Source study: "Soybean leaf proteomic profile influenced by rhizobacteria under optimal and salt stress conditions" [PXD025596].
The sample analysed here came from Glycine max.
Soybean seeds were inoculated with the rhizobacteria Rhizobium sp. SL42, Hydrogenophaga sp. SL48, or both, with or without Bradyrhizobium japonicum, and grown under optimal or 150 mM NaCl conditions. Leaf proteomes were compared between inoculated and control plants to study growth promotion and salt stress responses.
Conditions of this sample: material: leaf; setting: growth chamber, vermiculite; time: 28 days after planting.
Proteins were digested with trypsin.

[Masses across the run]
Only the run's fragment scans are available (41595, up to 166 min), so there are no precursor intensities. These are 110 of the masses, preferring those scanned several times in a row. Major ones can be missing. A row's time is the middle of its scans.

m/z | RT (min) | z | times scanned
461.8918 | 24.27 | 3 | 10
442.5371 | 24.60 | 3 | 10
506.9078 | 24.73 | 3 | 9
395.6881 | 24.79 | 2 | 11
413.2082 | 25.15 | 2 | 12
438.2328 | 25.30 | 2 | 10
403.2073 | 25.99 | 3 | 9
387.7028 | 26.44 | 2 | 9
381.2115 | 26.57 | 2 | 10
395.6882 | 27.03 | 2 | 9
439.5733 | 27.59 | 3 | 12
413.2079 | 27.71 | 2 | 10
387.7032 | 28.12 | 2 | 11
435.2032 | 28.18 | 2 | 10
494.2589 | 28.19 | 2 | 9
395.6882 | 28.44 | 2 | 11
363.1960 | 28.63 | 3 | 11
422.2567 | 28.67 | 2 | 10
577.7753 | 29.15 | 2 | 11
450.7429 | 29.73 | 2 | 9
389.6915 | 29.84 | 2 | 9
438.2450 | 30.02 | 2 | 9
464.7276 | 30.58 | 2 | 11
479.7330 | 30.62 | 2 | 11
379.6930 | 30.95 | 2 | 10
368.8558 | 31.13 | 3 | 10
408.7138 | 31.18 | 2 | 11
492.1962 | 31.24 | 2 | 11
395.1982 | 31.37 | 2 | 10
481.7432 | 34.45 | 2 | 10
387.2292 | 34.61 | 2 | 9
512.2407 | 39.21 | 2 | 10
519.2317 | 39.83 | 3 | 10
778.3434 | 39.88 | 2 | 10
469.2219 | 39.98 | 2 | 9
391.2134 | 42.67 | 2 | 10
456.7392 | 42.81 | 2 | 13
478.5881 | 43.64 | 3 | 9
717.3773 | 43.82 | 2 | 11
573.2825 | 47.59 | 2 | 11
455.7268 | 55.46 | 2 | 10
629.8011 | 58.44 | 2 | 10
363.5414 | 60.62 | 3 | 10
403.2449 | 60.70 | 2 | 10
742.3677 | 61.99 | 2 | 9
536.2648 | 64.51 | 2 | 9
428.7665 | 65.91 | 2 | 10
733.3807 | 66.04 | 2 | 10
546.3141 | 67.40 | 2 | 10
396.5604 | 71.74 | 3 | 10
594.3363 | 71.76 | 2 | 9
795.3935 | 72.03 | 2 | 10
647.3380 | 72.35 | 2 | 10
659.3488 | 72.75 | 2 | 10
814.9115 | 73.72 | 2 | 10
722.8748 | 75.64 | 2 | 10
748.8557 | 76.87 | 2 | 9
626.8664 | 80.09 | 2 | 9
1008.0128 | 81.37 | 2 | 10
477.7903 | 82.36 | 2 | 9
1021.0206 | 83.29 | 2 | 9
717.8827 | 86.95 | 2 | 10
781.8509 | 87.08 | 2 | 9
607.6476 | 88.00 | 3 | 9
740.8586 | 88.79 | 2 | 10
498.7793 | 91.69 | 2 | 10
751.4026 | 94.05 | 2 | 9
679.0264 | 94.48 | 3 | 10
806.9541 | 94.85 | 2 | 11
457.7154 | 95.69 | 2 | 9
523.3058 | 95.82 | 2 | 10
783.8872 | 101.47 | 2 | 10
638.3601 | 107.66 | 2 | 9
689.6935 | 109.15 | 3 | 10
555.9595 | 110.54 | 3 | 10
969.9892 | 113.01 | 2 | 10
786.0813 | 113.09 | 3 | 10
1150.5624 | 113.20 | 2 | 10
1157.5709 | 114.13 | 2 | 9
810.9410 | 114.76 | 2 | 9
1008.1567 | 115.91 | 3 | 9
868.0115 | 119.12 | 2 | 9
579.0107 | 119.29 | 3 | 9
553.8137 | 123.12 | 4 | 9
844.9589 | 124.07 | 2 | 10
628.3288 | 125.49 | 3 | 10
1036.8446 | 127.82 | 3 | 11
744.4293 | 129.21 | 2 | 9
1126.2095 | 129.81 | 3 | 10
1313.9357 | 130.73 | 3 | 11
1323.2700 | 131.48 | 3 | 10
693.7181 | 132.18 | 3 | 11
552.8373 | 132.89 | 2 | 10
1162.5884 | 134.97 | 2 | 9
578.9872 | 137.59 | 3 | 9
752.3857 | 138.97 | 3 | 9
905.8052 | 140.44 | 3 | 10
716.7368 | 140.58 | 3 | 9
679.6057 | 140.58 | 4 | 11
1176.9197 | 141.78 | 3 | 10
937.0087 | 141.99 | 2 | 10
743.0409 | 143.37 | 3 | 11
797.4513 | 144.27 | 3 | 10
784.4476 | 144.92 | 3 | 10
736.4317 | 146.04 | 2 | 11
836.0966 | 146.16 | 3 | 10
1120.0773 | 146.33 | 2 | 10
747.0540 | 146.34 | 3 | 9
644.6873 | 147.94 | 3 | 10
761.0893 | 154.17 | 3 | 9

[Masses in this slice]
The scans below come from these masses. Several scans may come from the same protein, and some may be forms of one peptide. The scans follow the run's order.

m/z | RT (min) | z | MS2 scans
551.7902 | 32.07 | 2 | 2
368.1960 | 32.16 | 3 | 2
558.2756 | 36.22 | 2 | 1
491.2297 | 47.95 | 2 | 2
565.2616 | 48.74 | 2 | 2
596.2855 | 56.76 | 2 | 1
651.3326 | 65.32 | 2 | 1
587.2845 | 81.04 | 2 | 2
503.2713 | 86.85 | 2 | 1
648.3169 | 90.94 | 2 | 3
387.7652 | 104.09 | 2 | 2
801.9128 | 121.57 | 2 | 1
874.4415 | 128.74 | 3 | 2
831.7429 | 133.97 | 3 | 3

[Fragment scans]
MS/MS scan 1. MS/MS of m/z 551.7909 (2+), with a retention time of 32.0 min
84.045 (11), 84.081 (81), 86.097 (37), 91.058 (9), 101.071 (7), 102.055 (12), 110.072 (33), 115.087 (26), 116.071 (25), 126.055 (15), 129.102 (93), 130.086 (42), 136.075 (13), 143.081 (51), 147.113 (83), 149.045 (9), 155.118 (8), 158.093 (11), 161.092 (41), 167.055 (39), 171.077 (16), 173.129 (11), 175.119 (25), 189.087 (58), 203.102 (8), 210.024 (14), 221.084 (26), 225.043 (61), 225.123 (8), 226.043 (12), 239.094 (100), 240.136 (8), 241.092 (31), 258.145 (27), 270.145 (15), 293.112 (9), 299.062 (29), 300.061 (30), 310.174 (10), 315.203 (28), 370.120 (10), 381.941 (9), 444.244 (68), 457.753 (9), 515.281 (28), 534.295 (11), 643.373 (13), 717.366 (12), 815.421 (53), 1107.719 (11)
Best match: STVGDKAPAEK
P(correct): 99%
Not ruled out: n/a
Source protein: Histone H2B (GLYMA_12G065100, I1LQT0)
Ions assigned:
mz,ion
129.10,y1-H2O
147.11,y1
84.08,imm. K-NH3
444.24,y4
189.09,b2
815.42,y8
130.09,y1-NH3
161.09,a2
515.28,y5
258.15,y5 2+
171.08,b2-H2O
270.15,b3-H2O
643.37,y6
102.06,imm. E
84.05,imm. E-H2O
457.75,y9 2+
240.14,int. APA

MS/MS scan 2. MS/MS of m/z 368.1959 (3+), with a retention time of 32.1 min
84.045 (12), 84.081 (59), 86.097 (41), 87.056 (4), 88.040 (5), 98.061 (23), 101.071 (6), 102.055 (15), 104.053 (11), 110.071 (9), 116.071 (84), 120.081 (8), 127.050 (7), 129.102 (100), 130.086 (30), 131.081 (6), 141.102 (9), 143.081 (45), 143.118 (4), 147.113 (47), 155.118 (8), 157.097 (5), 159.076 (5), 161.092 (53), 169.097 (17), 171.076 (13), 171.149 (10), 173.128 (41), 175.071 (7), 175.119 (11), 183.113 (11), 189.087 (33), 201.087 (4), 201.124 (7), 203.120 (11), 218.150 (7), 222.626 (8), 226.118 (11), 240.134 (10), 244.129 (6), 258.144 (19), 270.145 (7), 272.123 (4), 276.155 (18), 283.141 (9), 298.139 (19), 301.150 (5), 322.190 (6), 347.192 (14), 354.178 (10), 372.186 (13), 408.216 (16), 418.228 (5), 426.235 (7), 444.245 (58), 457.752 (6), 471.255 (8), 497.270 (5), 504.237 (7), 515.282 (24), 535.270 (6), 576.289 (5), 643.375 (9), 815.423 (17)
The same neutral mass as scan 1, in a different charge state and at about the same time. Recurring here: scan 1's b2, y1, y4, y5, y5 2+, y6, y8 and y9 2+.
Best match: STVGDKAPAEK
P(correct): 99%
Not ruled out: n/a
Source protein: Histone H2B (GLYMA_12G065100, I1LQT0)
Ions assigned:
mz,ion
129.10,y1-H2O
84.08,imm. K-NH3
444.25,y4
161.09,a2
147.11,y1
189.09,b2
130.09,y1-NH3
515.28,y5
258.14,y5 2+
298.14,int. PAE
276.16,y2
815.42,y8
408.22,y8 2+
102.06,imm. E
347.19,y3
372.19,int. GDKA
171.08,b2-H2O
84.05,imm. E-H2O
240.13,int. APA
643.38,y6
222.63,y4 2+
270.15,b3-H2O
426.24,y4-H2O
457.75,y9 2+
322.19,y6 2+
88.04,imm. D
497.27,y5-H2O
301.15,int. GDK
272.12,int. VGD

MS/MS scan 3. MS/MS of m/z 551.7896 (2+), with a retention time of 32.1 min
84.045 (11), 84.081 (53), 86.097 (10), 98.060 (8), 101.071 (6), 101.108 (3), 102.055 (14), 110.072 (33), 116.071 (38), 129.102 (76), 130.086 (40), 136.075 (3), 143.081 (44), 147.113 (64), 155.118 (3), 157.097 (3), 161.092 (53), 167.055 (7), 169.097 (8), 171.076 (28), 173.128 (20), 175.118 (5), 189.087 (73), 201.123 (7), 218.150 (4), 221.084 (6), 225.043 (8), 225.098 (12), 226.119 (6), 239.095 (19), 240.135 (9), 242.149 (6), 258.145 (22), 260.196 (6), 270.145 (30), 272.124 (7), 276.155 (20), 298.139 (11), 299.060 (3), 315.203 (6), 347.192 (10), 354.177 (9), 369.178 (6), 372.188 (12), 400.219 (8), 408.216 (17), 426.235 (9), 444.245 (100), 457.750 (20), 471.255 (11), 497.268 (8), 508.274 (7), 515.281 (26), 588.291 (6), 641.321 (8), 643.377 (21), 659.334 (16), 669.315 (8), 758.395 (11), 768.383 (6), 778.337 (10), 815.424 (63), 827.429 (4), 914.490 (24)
Same neutral mass as scan 2, at another charge and at about the same time. Recurring here: scan 2's y3, y4, y5, y5 2+, y6, y8, y8 2+ and y9 2+.
Best match: STVGDKAPAEK
P(correct): 99%
Not ruled out: n/a
Source protein: Histone H2B (GLYMA_12G065100, I1LQT0)
Ions assigned:
mz,ion
444.25,y4
129.10,y1-H2O
189.09,b2
147.11,y1
815.42,y8
84.08,imm. K-NH3
161.09,a2
130.09,y1-NH3
270.15,b3-H2O
171.08,b2-H2O
515.28,y5
914.49,y9
258.15,y5 2+
643.38,y6
457.75,y9 2+
276.16,y2
173.13,int. TV-CO
408.22,y8 2+
659.33,b7
102.06,imm. E
372.19,int. GDKA
298.14,int. PAE
84.05,imm. E-H2O
347.19,y3
426.24,y4-H2O
240.14,int. APA
169.10,int. AP
641.32,b7-H2O
497.27,y5-H2O
400.22,int. VGDK
272.12,int. VGD
508.27,y10 2+
201.12,int. TV
369.18,int. APAE
827.43,b9
157.10,int. VG
101.11,imm. K

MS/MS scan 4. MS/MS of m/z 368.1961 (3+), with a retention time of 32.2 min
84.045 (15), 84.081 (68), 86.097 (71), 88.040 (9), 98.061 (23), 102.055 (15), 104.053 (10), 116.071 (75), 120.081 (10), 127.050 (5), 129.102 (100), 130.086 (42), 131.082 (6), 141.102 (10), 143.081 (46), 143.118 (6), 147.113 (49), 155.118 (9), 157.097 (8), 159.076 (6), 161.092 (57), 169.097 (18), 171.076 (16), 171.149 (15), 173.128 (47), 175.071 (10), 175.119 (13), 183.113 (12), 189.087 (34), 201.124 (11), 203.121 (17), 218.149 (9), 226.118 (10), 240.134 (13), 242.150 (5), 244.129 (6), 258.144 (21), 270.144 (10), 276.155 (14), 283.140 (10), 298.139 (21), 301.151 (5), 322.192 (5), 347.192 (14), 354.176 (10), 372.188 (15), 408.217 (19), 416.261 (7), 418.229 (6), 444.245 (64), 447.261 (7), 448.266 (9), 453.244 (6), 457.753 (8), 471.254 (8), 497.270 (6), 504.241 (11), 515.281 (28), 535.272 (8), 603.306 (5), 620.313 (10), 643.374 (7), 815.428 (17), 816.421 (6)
Same precursor as scan 2 and at about the same time. The peaks in common include scan 2's y4, y5, y5 2+, y6, y6 2+, y8, y8 2+ and y9 2+.
Best match: STVGDKAPAEK
P(correct): 99%
Not ruled out: n/a
Source protein: Histone H2B (GLYMA_12G065100, I1LQT0)
Ions assigned:
mz,ion
129.10,y1-H2O
84.08,imm. K-NH3
444.25,y4
161.09,a2
147.11,y1
130.09,y1-NH3
189.09,b2
515.28,y5
298.14,int. PAE
258.14,y5 2+
408.22,y8 2+
815.43,y8
171.08,b2-H2O
84.05,imm. E-H2O
102.06,imm. E
372.19,int. GDKA
347.19,y3
276.16,y2
240.13,int. APA
270.14,b3-H2O
88.04,imm. D
457.75,y9 2+
643.37,y6
497.27,y5-H2O
322.19,y6 2+
301.15,int. GDK

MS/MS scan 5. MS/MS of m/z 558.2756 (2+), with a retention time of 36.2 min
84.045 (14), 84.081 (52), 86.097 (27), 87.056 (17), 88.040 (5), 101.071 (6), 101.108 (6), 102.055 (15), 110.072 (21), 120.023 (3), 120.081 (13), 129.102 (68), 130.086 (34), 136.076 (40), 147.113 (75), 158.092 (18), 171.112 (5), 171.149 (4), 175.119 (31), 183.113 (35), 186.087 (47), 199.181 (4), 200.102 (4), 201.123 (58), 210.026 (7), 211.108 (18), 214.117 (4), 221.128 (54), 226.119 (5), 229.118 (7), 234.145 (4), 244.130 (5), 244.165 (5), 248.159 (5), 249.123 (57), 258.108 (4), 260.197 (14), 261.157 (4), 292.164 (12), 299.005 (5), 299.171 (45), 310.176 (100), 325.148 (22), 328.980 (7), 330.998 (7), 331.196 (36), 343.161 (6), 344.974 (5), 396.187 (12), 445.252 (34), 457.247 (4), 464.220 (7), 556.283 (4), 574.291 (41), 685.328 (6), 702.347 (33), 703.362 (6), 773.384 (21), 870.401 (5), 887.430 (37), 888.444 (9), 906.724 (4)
Best match: EVNAQEGNVR
P(correct): 99%
Not ruled out: n/a
Source protein: type I protein arginine methyltransferase (LOC100780736, I1MRI4)
Ions assigned:
mz,ion
201.12,a2
574.29,y5
887.43,y8
445.25,y4
702.35,y6
175.12,y1
325.15,b3-H2O
773.38,y7
211.11,b2-H2O
158.09,y1-NH3
87.06,imm. N
102.06,a1
84.05,imm. E-H2O
396.19,b4-H2O
229.12,b2
343.16,b3
101.07,imm. Q
685.33,y6-NH3
870.40,y8-NH3
556.28,y5-H2O

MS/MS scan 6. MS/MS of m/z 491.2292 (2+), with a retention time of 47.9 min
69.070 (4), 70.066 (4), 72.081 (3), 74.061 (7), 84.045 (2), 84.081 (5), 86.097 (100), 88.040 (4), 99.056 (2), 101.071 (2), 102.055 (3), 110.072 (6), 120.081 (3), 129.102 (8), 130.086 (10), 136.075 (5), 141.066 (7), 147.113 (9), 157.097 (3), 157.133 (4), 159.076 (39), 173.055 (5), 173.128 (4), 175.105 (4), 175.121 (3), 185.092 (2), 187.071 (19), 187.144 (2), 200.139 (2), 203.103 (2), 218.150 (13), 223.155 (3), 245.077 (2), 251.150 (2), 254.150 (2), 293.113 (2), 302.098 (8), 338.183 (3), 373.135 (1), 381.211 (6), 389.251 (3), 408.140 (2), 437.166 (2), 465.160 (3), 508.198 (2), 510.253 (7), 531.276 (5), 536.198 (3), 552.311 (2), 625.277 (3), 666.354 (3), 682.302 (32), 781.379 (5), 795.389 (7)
Best match: DAIGDEYAK
P(correct): 99%
Not ruled out: n/a
Source protein: Plant basic secretory protein (BSP) family protein (C6T5T1)
Ions assigned:
mz,ion
86.10,imm. L/I
159.08,a2
682.30,y6
187.07,b2
218.15,y2
130.09,y1-NH3
147.11,y1
129.10,y1-H2O
302.10,int. GDE
795.39,y7
510.25,y4
381.21,y3
84.08,imm. K-NH3
136.08,imm. Y
173.06,int. GD
88.04,a1
625.28,y5
465.16,int. GDEY
102.06,imm. E
84.05,imm. E-H2O
293.11,int. EY
200.14,y2-H2O
408.14,int. DEY
245.08,int. DE

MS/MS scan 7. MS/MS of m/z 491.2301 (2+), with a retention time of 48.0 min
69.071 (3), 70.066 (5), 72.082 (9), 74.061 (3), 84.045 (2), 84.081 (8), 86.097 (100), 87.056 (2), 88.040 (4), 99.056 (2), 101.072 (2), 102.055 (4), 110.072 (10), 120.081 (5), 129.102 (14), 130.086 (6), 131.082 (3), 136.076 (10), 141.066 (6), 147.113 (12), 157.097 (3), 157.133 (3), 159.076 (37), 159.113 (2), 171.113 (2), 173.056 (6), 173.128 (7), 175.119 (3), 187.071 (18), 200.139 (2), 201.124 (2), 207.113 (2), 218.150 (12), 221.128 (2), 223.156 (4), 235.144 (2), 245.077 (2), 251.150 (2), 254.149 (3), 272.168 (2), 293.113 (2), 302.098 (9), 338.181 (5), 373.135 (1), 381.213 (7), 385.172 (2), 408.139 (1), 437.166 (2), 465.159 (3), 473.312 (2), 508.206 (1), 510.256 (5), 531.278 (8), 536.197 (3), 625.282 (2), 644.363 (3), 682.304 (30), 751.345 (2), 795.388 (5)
The same precursor as scan 6 and at about the same time. Recurring here: that scan's b2, y1, y2, y3, y4, y5, y6 and y7.
Best match: DAIGDEYAK
P(correct): 99%
Not ruled out: n/a
Source protein: Plant basic secretory protein (BSP) family protein (C6T5T1)
Ions assigned:
mz,ion
86.10,imm. L/I
159.08,a2
682.30,y6
187.07,b2
129.10,y1-H2O
218.15,y2
147.11,y1
136.08,imm. Y
302.10,int. GDE
84.08,imm. K-NH3
381.21,y3
130.09,y1-NH3
173.06,int. GD
795.39,y7
510.26,y4
88.04,a1
102.06,imm. E
465.16,int. GDEY
84.05,imm. E-H2O
625.28,y5
200.14,y2-H2O
171.11,int. IG
293.11,int. EY
201.12,y2-NH3
245.08,int. DE
408.14,int. DEY

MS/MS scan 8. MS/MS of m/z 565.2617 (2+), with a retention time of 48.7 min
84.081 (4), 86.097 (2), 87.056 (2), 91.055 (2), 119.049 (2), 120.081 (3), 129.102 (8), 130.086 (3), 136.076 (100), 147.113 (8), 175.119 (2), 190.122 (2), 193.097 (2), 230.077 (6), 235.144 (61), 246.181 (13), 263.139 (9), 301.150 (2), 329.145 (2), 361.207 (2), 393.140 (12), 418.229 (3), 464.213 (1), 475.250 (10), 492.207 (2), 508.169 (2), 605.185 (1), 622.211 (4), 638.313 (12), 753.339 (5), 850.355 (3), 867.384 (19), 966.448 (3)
Best match: YVNDYGGDVK
P(correct): 99%
Not ruled out: n/a
Source protein: Plant basic secretory protein (BSP) family protein (C6T5T1)
Ions assigned:
mz,ion
136.08,imm. Y
235.14,a2
867.38,y8
246.18,y2
393.14,int. NDY
638.31,y6
475.25,y5
263.14,b2
147.11,y1
129.10,y1-H2O
230.08,int. ND
753.34,y7
84.08,imm. K-NH3
850.36,y8-NH3
966.45,y9
130.09,y1-NH3
418.23,y4
329.15,int. VND
87.06,imm. N
361.21,y3
492.21,b4
464.21,a4

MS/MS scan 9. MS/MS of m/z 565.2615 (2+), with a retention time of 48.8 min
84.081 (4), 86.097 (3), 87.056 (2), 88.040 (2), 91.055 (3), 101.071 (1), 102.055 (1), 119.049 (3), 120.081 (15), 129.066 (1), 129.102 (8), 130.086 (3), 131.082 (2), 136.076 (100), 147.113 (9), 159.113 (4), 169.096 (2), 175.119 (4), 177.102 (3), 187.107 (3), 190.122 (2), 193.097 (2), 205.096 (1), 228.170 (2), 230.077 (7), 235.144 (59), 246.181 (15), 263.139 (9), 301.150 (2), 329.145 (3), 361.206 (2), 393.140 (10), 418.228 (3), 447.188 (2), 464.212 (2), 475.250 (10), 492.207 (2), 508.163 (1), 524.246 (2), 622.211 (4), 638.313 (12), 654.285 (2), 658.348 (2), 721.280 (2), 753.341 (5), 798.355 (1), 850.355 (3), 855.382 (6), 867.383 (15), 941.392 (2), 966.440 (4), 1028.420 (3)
The same precursor as scan 8 and at about the same time. Shared peaks include scan 8's y1, y2, y3, y4, y5, y6, y7 and y8.
Best match: YVNDYGGDVK
P(correct): 99%
Not ruled out: n/a
Source protein: Plant basic secretory protein (BSP) family protein (C6T5T1)
Ions assigned:
mz,ion
136.08,imm. Y
235.14,a2
246.18,y2
867.38,y8
638.31,y6
393.14,int. NDY
475.25,y5
147.11,y1
263.14,b2
129.10,y1-H2O
230.08,int. ND
753.34,y7
84.08,imm. K-NH3
130.09,y1-NH3
850.36,y8-NH3
418.23,y4
329.15,int. VND
361.21,y3
87.06,imm. N
228.17,y2-H2O
464.21,a4
88.04,imm. D
492.21,b4

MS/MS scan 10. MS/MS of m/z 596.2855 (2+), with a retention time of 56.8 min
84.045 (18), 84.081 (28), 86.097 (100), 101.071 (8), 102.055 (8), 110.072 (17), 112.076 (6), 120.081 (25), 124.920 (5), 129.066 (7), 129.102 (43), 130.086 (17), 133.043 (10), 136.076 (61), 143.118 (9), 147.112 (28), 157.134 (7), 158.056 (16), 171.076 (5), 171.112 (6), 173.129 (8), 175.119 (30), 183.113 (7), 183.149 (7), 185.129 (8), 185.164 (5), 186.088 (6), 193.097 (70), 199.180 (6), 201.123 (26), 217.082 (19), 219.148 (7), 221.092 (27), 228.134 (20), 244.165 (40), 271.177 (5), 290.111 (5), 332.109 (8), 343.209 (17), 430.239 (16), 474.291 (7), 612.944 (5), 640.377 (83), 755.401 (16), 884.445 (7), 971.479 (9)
Best match: GYSEDPISPAR
P(correct): 99%
Not ruled out: n/a
Source protein: Solanesyl diphosphate synthase (LOC100783538, A0A0R0H668)
Ions assigned:
mz,ion
86.10,imm. L/I
640.38,y6
193.10,a2
136.08,imm. Y
175.12,y1
221.09,b2
201.12,int. IS
217.08,int. SE
84.05,imm. E-H2O
343.21,y3
755.40,y7
430.24,y4
971.48,y9
102.06,imm. E
332.11,int. SED
173.13,int. IS-CO
884.45,y8
183.11,int. IS-H2O
290.11,b3-H2O

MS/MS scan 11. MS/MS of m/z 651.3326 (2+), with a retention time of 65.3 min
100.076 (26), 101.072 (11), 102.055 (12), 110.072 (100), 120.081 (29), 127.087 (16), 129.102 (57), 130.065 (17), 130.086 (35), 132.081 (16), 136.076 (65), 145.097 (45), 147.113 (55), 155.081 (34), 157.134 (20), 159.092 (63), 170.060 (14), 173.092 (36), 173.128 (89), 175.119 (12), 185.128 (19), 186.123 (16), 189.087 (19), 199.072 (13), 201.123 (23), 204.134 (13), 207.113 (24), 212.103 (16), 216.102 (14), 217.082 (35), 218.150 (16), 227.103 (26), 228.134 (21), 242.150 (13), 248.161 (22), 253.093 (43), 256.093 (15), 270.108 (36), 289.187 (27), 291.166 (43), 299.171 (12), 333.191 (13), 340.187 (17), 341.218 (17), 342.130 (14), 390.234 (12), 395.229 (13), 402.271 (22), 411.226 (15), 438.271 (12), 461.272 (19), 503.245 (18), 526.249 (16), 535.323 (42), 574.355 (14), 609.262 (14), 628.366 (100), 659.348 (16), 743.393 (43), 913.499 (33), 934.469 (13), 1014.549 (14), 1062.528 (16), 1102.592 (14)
Best match: ATDTGIDPELAAK
P(correct): 99%
Not ruled out: n/a
Source protein: Ycf3-interacting protein 1, chloroplastic (LOC100816881, C6TA24)
Ions assigned:
mz,ion
628.37,y6
129.10,y1-H2O
147.11,y1
145.10,a2
743.39,y7
173.09,b2
270.11,b3-H2O
130.09,y1-NH3
155.08,b2-H2O
913.50,y9
289.19,y3
201.12,y2-NH3
402.27,y4
340.19,int. PEL
218.15,y2
411.23,int. PELA
342.13,int. DPE
1014.55,y10
102.06,imm. E

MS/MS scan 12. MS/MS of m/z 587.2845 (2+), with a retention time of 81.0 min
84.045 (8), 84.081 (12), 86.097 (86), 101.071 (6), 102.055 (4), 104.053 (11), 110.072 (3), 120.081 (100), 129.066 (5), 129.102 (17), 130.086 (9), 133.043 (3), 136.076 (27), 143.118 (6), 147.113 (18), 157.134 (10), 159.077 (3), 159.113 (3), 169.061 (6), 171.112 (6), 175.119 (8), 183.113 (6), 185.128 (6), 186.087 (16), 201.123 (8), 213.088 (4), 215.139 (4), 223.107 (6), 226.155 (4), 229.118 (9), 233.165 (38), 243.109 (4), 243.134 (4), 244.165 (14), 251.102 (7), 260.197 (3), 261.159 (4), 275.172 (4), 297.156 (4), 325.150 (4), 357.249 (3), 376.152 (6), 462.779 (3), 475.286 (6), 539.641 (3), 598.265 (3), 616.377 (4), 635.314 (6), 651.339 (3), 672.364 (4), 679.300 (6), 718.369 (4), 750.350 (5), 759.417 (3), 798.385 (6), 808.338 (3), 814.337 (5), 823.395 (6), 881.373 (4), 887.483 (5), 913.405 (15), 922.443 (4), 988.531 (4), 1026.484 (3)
Best match: FLDYC(+57.02)NTLK
P(correct): 99%
Not ruled out: n/a
Source protein: Plant basic secretory protein (BSP) family protein (C6T5T1)
Ions assigned:
mz,ion
120.08,imm. F
86.10,imm. L/I
233.17,a2
136.08,imm. Y
147.11,y1
129.10,y1-H2O
913.41,y7
84.08,imm. K-NH3
130.09,y1-NH3
229.12,int. LD
201.12,int. LD-CO
798.39,y6
475.29,y4
635.31,y5
215.14,int. TL
261.16,b2
1026.48,y8
133.04,imm. C(cam)
260.20,y2

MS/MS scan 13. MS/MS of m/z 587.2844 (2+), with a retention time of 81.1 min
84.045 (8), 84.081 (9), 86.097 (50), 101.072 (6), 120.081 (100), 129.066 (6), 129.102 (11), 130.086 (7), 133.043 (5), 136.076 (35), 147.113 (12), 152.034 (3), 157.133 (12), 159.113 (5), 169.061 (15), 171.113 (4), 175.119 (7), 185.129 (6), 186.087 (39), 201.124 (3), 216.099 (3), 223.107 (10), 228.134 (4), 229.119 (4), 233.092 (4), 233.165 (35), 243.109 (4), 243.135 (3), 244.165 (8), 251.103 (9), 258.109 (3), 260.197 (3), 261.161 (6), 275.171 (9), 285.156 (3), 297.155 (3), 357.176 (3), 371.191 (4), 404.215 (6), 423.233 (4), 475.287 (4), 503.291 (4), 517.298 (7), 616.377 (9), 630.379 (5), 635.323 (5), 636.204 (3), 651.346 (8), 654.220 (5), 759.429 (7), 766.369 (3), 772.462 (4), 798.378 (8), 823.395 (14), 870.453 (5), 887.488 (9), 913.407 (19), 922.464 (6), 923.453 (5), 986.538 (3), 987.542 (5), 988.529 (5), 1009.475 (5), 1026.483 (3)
The same precursor as scan 12 and at about the same time. The peaks in common include that scan's b2, y1, y2, y4, y5, y6, y7 and y8.
Best match: FLDYC(+57.02)NTLK
P(correct): 99%
Not ruled out: n/a
Source protein: Plant basic secretory protein (BSP) family protein (C6T5T1)
Ions assigned:
mz,ion
120.08,imm. F
86.10,imm. L/I
233.17,a2
136.08,imm. Y
913.41,y7
147.11,y1
129.10,y1-H2O
84.08,imm. K-NH3
798.38,y6
130.09,y1-NH3
261.16,b2
635.32,y5
133.04,imm. C(cam)
1009.48,y8-NH3
229.12,int. LD
475.29,y4
216.10,int. NT
201.12,int. LD-CO
1026.48,y8
260.20,y2
Further peaks fit a co-eluting peptide: GQVQEILEGAK, charge 2, m/z 586.32; its peaks: b2 186.09, y3 275.17, b3 285.16, y4 404.22, y5 517.30, y6 630.38, y7 759.43, y8 887.49

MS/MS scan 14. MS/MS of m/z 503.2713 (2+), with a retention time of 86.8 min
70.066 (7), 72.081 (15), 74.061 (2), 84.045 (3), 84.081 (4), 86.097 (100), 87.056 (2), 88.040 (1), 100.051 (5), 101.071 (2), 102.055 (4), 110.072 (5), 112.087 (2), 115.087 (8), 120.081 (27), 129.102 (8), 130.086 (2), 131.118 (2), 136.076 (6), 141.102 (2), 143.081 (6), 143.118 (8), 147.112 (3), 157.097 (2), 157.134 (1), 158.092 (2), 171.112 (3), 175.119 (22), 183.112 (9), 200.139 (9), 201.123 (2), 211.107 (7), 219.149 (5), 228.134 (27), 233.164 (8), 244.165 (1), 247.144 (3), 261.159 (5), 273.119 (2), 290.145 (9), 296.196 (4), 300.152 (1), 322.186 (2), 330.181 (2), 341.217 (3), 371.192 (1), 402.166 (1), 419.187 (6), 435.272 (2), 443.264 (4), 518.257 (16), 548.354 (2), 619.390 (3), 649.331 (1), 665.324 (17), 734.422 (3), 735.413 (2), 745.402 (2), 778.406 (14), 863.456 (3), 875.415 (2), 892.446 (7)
Best match: INLFVEDR
P(correct): 99%
Not ruled out: n/a
Source protein: Plant basic secretory protein (BSP) family protein (C6T5T1)
Ions assigned:
mz,ion
86.10,imm. L/I
120.08,imm. F
228.13,b2
175.12,y1
665.32,y5
518.26,y4
72.08,imm. V
778.41,y6
200.14,a2
290.15,y2
233.16,int. LF-CO
211.11,b2-NH3
892.45,y7
419.19,y3
219.15,int. FV-CO
261.16,int. LF
102.06,imm. E
84.05,imm. E-H2O
247.14,int. FV
341.22,b3
112.09,imm. R-NH3
158.09,y1-NH3
273.12,y2-NH3
87.06,imm. N
88.04,imm. D

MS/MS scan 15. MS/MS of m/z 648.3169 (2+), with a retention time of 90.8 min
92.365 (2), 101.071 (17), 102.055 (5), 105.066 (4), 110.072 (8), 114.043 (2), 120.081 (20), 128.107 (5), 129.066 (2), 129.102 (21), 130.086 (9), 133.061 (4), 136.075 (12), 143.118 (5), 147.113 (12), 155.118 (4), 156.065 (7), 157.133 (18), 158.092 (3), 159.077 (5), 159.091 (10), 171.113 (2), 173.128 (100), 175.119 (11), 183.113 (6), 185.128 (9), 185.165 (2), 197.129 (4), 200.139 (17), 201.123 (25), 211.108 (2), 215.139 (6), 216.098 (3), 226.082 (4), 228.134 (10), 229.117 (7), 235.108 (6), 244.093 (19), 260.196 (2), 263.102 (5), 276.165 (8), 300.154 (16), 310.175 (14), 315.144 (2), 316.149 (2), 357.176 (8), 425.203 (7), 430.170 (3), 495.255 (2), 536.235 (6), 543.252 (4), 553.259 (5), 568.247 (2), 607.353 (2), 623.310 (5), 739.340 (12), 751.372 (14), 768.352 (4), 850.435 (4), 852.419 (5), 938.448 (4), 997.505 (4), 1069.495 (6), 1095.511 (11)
Best match: TVDQLWQDYK
P(correct): 99%
Not ruled out: n/a
Source protein: Plant basic secretory protein (BSP) family protein (C6T5T1)
Ions assigned:
mz,ion
173.13,a2
201.12,b2
129.10,y1-H2O
244.09,int. DQ
101.07,imm. Q
310.18,y2
136.08,imm. Y
739.34,y5
147.11,y1
1095.51,y8
159.09,imm. W
130.09,y1-NH3
357.18,int. DQL
425.20,y3
183.11,b2-H2O
536.24,y4-NH3
553.26,y4
852.42,y6
543.25,int. DQLW
430.17,int. WQD
216.10,int. DQ-CO
316.15,b3
315.14,int. WQ
Further peaks fit a co-eluting peptide: AIDFVGAGASNFK, charge 2, m/z 648.83; its peaks: b2 185.13, b3 300.15, y4 495.26, y6 623.31, y8 751.37, y9 850.44, y10 997.51

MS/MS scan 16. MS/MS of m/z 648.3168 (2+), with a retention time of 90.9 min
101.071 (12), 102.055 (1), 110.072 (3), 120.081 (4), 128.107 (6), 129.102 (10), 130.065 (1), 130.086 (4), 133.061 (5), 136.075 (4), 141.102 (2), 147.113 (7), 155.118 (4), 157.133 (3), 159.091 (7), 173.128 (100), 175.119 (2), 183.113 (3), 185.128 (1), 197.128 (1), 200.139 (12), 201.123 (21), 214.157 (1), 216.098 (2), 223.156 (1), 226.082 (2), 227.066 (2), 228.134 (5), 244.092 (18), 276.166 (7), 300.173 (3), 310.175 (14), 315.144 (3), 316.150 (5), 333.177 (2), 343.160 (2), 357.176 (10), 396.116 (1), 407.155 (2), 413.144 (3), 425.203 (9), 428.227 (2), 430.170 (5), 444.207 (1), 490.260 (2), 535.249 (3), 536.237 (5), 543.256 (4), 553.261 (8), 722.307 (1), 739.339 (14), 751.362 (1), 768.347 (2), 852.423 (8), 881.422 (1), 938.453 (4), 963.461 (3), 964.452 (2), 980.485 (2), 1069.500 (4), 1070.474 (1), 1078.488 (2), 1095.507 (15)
Same precursor as scan 15 and at about the same time. Shared peaks include scan 15's b3, y1, y2, y3, y4, y5, y6 and y8.
Best match: TVDQLWQDYK
P(correct): 99%
Not ruled out: n/a
Source protein: Plant basic secretory protein (BSP) family protein (C6T5T1)
Ions assigned:
mz,ion
173.13,a2
201.12,b2
244.09,int. DQ
1095.51,y8
739.34,y5
310.18,y2
101.07,imm. Q
129.10,y1-H2O
357.18,int. DQL
425.20,y3
852.42,y6
553.26,y4
147.11,y1
159.09,imm. W
536.24,y4-NH3
430.17,int. WQD
316.15,b3
543.26,int. DQLW
136.08,imm. Y
130.09,y1-NH3
963.46,y7-NH3
535.25,y4-H2O
183.11,b2-H2O
315.14,int. WQ
1078.49,y8-NH3
980.49,y7
428.23,int. QLW
343.16,int. VDQ
407.16,int. QDY
216.10,int. DQ-CO
444.21,b4
722.31,y5-NH3

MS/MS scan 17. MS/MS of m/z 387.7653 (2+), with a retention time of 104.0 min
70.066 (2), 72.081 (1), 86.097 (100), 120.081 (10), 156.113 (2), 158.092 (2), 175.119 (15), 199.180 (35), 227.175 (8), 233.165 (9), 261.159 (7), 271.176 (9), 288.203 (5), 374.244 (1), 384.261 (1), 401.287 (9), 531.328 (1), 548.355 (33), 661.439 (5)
Best match: unassigned

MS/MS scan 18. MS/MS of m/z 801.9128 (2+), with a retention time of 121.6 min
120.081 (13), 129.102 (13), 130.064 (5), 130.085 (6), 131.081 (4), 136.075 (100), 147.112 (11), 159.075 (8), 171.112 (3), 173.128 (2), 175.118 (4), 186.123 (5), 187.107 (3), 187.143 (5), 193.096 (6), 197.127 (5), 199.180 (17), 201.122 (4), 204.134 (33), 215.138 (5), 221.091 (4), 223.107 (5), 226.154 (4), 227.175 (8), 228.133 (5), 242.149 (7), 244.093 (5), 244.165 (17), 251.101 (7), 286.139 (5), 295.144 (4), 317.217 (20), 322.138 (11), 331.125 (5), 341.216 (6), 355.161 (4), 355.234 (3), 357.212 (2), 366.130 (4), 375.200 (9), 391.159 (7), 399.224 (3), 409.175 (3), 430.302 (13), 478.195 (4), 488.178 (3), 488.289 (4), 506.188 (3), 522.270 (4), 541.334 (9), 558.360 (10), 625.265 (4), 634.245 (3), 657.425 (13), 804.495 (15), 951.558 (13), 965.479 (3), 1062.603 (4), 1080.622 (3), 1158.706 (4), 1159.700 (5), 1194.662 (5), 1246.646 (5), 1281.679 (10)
Best match: TGYSDQFFVQLLGK
P(correct): 99%
Not ruled out: n/a
Source protein: Plant basic secretory protein (BSP) family protein (C6T5T1)
Ions assigned:
mz,ion
136.08,imm. Y
204.13,y2
317.22,y3
199.18,int. LL-CO
804.50,y7
120.08,imm. F
657.43,y6
129.10,y1-H2O
430.30,y4
951.56,y8
147.11,y1
322.14,b3
558.36,y5
1281.68,y11
375.20,int. FVQ
541.33,y5-NH3
159.08,b2
227.18,int. LL
242.15,int. QL
251.10,int. YS
391.16,b4-H2O
341.22,int. VQL
130.09,y1-NH3
193.10,int. GY-CO
228.13,int. VQ
244.09,int. DQ
186.12,y2-H2O
223.11,int. YS-CO
331.13,int. SDQ
1062.60,y9-NH3
295.14,int. FF
131.08,a2
366.13,int. YSD
488.29,int. FVQL
221.09,int. GY
478.20,int. SDQF
522.27,int. QFFV
355.23,int. QLL
187.11,y2-NH3
506.19,b5-H2O
634.25,b6-H2O
171.11,int. LG
409.18,b4

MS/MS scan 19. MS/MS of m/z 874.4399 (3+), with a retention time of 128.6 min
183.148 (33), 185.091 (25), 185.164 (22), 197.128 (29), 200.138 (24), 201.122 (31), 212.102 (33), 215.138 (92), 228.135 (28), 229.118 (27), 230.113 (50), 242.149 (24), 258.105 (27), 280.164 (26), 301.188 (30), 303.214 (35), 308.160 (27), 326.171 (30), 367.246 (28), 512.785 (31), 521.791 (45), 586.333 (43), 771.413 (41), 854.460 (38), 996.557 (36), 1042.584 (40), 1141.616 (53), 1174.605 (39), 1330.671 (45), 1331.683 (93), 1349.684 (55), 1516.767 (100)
Best match: QTLDSATQFIWGVFQQNAPADRK
P(correct): 90%
Not ruled out: n/a
Source protein: Plant basic secretory protein (BSP) family protein (C6T5T1)
Ions assigned:
mz,ion
1516.77,y13
230.11,b2
1330.67,y12
586.33,y5
771.41,y7
1174.61,y10
303.21,y2
212.10,b2-H2O
326.17,b3-NH3

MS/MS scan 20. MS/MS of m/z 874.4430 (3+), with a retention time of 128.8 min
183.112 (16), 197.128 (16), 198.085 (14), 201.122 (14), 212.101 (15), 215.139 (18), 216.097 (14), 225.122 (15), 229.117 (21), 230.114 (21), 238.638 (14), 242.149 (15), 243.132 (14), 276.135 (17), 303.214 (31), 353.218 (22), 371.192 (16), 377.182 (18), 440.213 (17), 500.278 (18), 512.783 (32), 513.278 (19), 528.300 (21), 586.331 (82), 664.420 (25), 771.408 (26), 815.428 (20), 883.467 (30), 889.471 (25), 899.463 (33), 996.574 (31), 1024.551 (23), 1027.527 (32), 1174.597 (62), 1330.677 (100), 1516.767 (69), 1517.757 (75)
The same precursor as scan 19 and at about the same time. Shared peaks include that scan's b2, y2, y5, y7, y10, y12 and y13.
Best match: QTLDSATQFIWGVFQQNAPADRK
P(correct): 90%
Not ruled out: n/a
Source protein: Plant basic secretory protein (BSP) family protein (C6T5T1)
Ions assigned:
mz,ion
1330.68,y12
586.33,y5
1516.77,y13
1174.60,y10
899.46,y8
1027.53,y9
303.21,y2
771.41,y7
230.11,b2
229.12,int. LD
815.43,y14 2+
215.14,int. TL
377.18,int. TQF
276.14,int. QF
440.21,b4-H2O
197.13,int. TL-H2O
212.10,b2-H2O
201.12,int. LD-CO

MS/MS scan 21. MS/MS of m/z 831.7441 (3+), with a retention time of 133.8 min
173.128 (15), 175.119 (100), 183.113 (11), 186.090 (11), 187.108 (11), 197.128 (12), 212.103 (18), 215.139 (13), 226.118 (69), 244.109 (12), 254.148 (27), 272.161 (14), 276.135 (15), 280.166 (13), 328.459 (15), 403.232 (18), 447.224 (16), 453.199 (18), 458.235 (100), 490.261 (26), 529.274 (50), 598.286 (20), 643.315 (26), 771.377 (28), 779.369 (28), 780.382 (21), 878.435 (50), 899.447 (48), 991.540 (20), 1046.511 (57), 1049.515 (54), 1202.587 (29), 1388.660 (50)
Relative to scan 19, the neutral mass is about 128.09 Da lighter. Moved by the same mass: scan 19's y5 to 458.24 (y4 here), y7 to 643.32 (y6 here), y10 to 1046.51 (y9 here), y12 to 1202.59 (y11 here), y13 to 1388.66 (y12 here).
Best match: QTLDSATQFIWGVFQQNAPADR
P(correct): 90%
Not ruled out: n/a
Source protein: Plant basic secretory protein (BSP) family protein (C6T5T1)
Ions assigned:
mz,ion
458.24,y4
175.12,y1
1046.51,y9
529.27,y5
1388.66,y12
899.45,y8
1202.59,y11
771.38,y7
643.32,y6
598.29,b6-H2O
212.10,b2-H2O
276.14,int. QF
215.14,int. TL
197.13,int. TL-H2O
244.11,int. WG

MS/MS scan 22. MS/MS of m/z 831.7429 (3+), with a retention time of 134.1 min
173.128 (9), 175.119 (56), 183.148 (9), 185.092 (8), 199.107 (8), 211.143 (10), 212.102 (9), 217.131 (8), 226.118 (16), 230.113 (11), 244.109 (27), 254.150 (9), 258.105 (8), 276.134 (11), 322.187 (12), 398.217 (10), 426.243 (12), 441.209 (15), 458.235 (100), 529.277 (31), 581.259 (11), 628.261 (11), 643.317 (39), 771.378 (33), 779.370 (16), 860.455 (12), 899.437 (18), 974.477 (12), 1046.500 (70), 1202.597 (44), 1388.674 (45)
The same precursor as scan 21 and at about the same time. The peaks in common include scan 21's y4, y5, y6, y7, y8, y9, y11 and y12.
Best match: QTLDSATQFIWGVFQQNAPADR
P(correct): 90%
Not ruled out: n/a
Source protein: Plant basic secretory protein (BSP) family protein (C6T5T1)
Ions assigned:
mz,ion
458.24,y4
1046.50,y9
175.12,y1
1388.67,y12
1202.60,y11
643.32,y6
771.38,y7
529.28,y5
244.11,int. WG
899.44,y8
441.21,y4-NH3
230.11,b2
276.13,int. QF
212.10,b2-H2O

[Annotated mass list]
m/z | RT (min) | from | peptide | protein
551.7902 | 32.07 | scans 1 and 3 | STVGDKAPAEK | Histone H2B (I1LQT0)
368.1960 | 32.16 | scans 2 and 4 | STVGDKAPAEK | Histone H2B (I1LQT0)
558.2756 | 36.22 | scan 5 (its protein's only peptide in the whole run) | EVNAQEGNVR | type I protein arginine methyltransferase (I1MRI4) (rests on one peptide)
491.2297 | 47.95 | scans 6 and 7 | DAIGDEYAK | Plant basic secretory protein (BSP) family protein (C6T5T1)
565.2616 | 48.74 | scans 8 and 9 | YVNDYGGDVK | Plant basic secretory protein (BSP) family protein (C6T5T1)
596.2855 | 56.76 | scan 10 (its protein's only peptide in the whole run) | GYSEDPISPAR | Solanesyl diphosphate synthase (A0A0R0H668) (rests on one peptide)
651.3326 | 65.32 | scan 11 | ATDTGIDPELAAK | Ycf3-interacting protein 1, chloroplastic (C6TA24)
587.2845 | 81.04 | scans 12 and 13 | FLDYC(+57.02)NTLK | Plant basic secretory protein (BSP) family protein (C6T5T1)
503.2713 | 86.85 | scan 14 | INLFVEDR | Plant basic secretory protein (BSP) family protein (C6T5T1)
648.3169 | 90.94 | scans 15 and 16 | TVDQLWQDYK | Plant basic secretory protein (BSP) family protein (C6T5T1)
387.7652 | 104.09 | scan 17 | unassigned | -
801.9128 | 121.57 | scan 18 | TGYSDQFFVQLLGK | Plant basic secretory protein (BSP) family protein (C6T5T1)
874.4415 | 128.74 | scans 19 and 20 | QTLDSATQFIWGVFQQNAPADRK | Plant basic secretory protein (BSP) family protein (C6T5T1)
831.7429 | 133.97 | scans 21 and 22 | QTLDSATQFIWGVFQQNAPADR | Plant basic secretory protein (BSP) family protein (C6T5T1)

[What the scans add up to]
- Scans 6, 7, 8, 9, 12, 13, 14, 15, 16, 18, 19, 20, 21 and 22: 8 peptides of Plant basic secretory protein (BSP) family protein (C6T5T1). These scans cover residues 41-72, 77-84, 105-114, 179-187 and 200-223 of its 237 residues.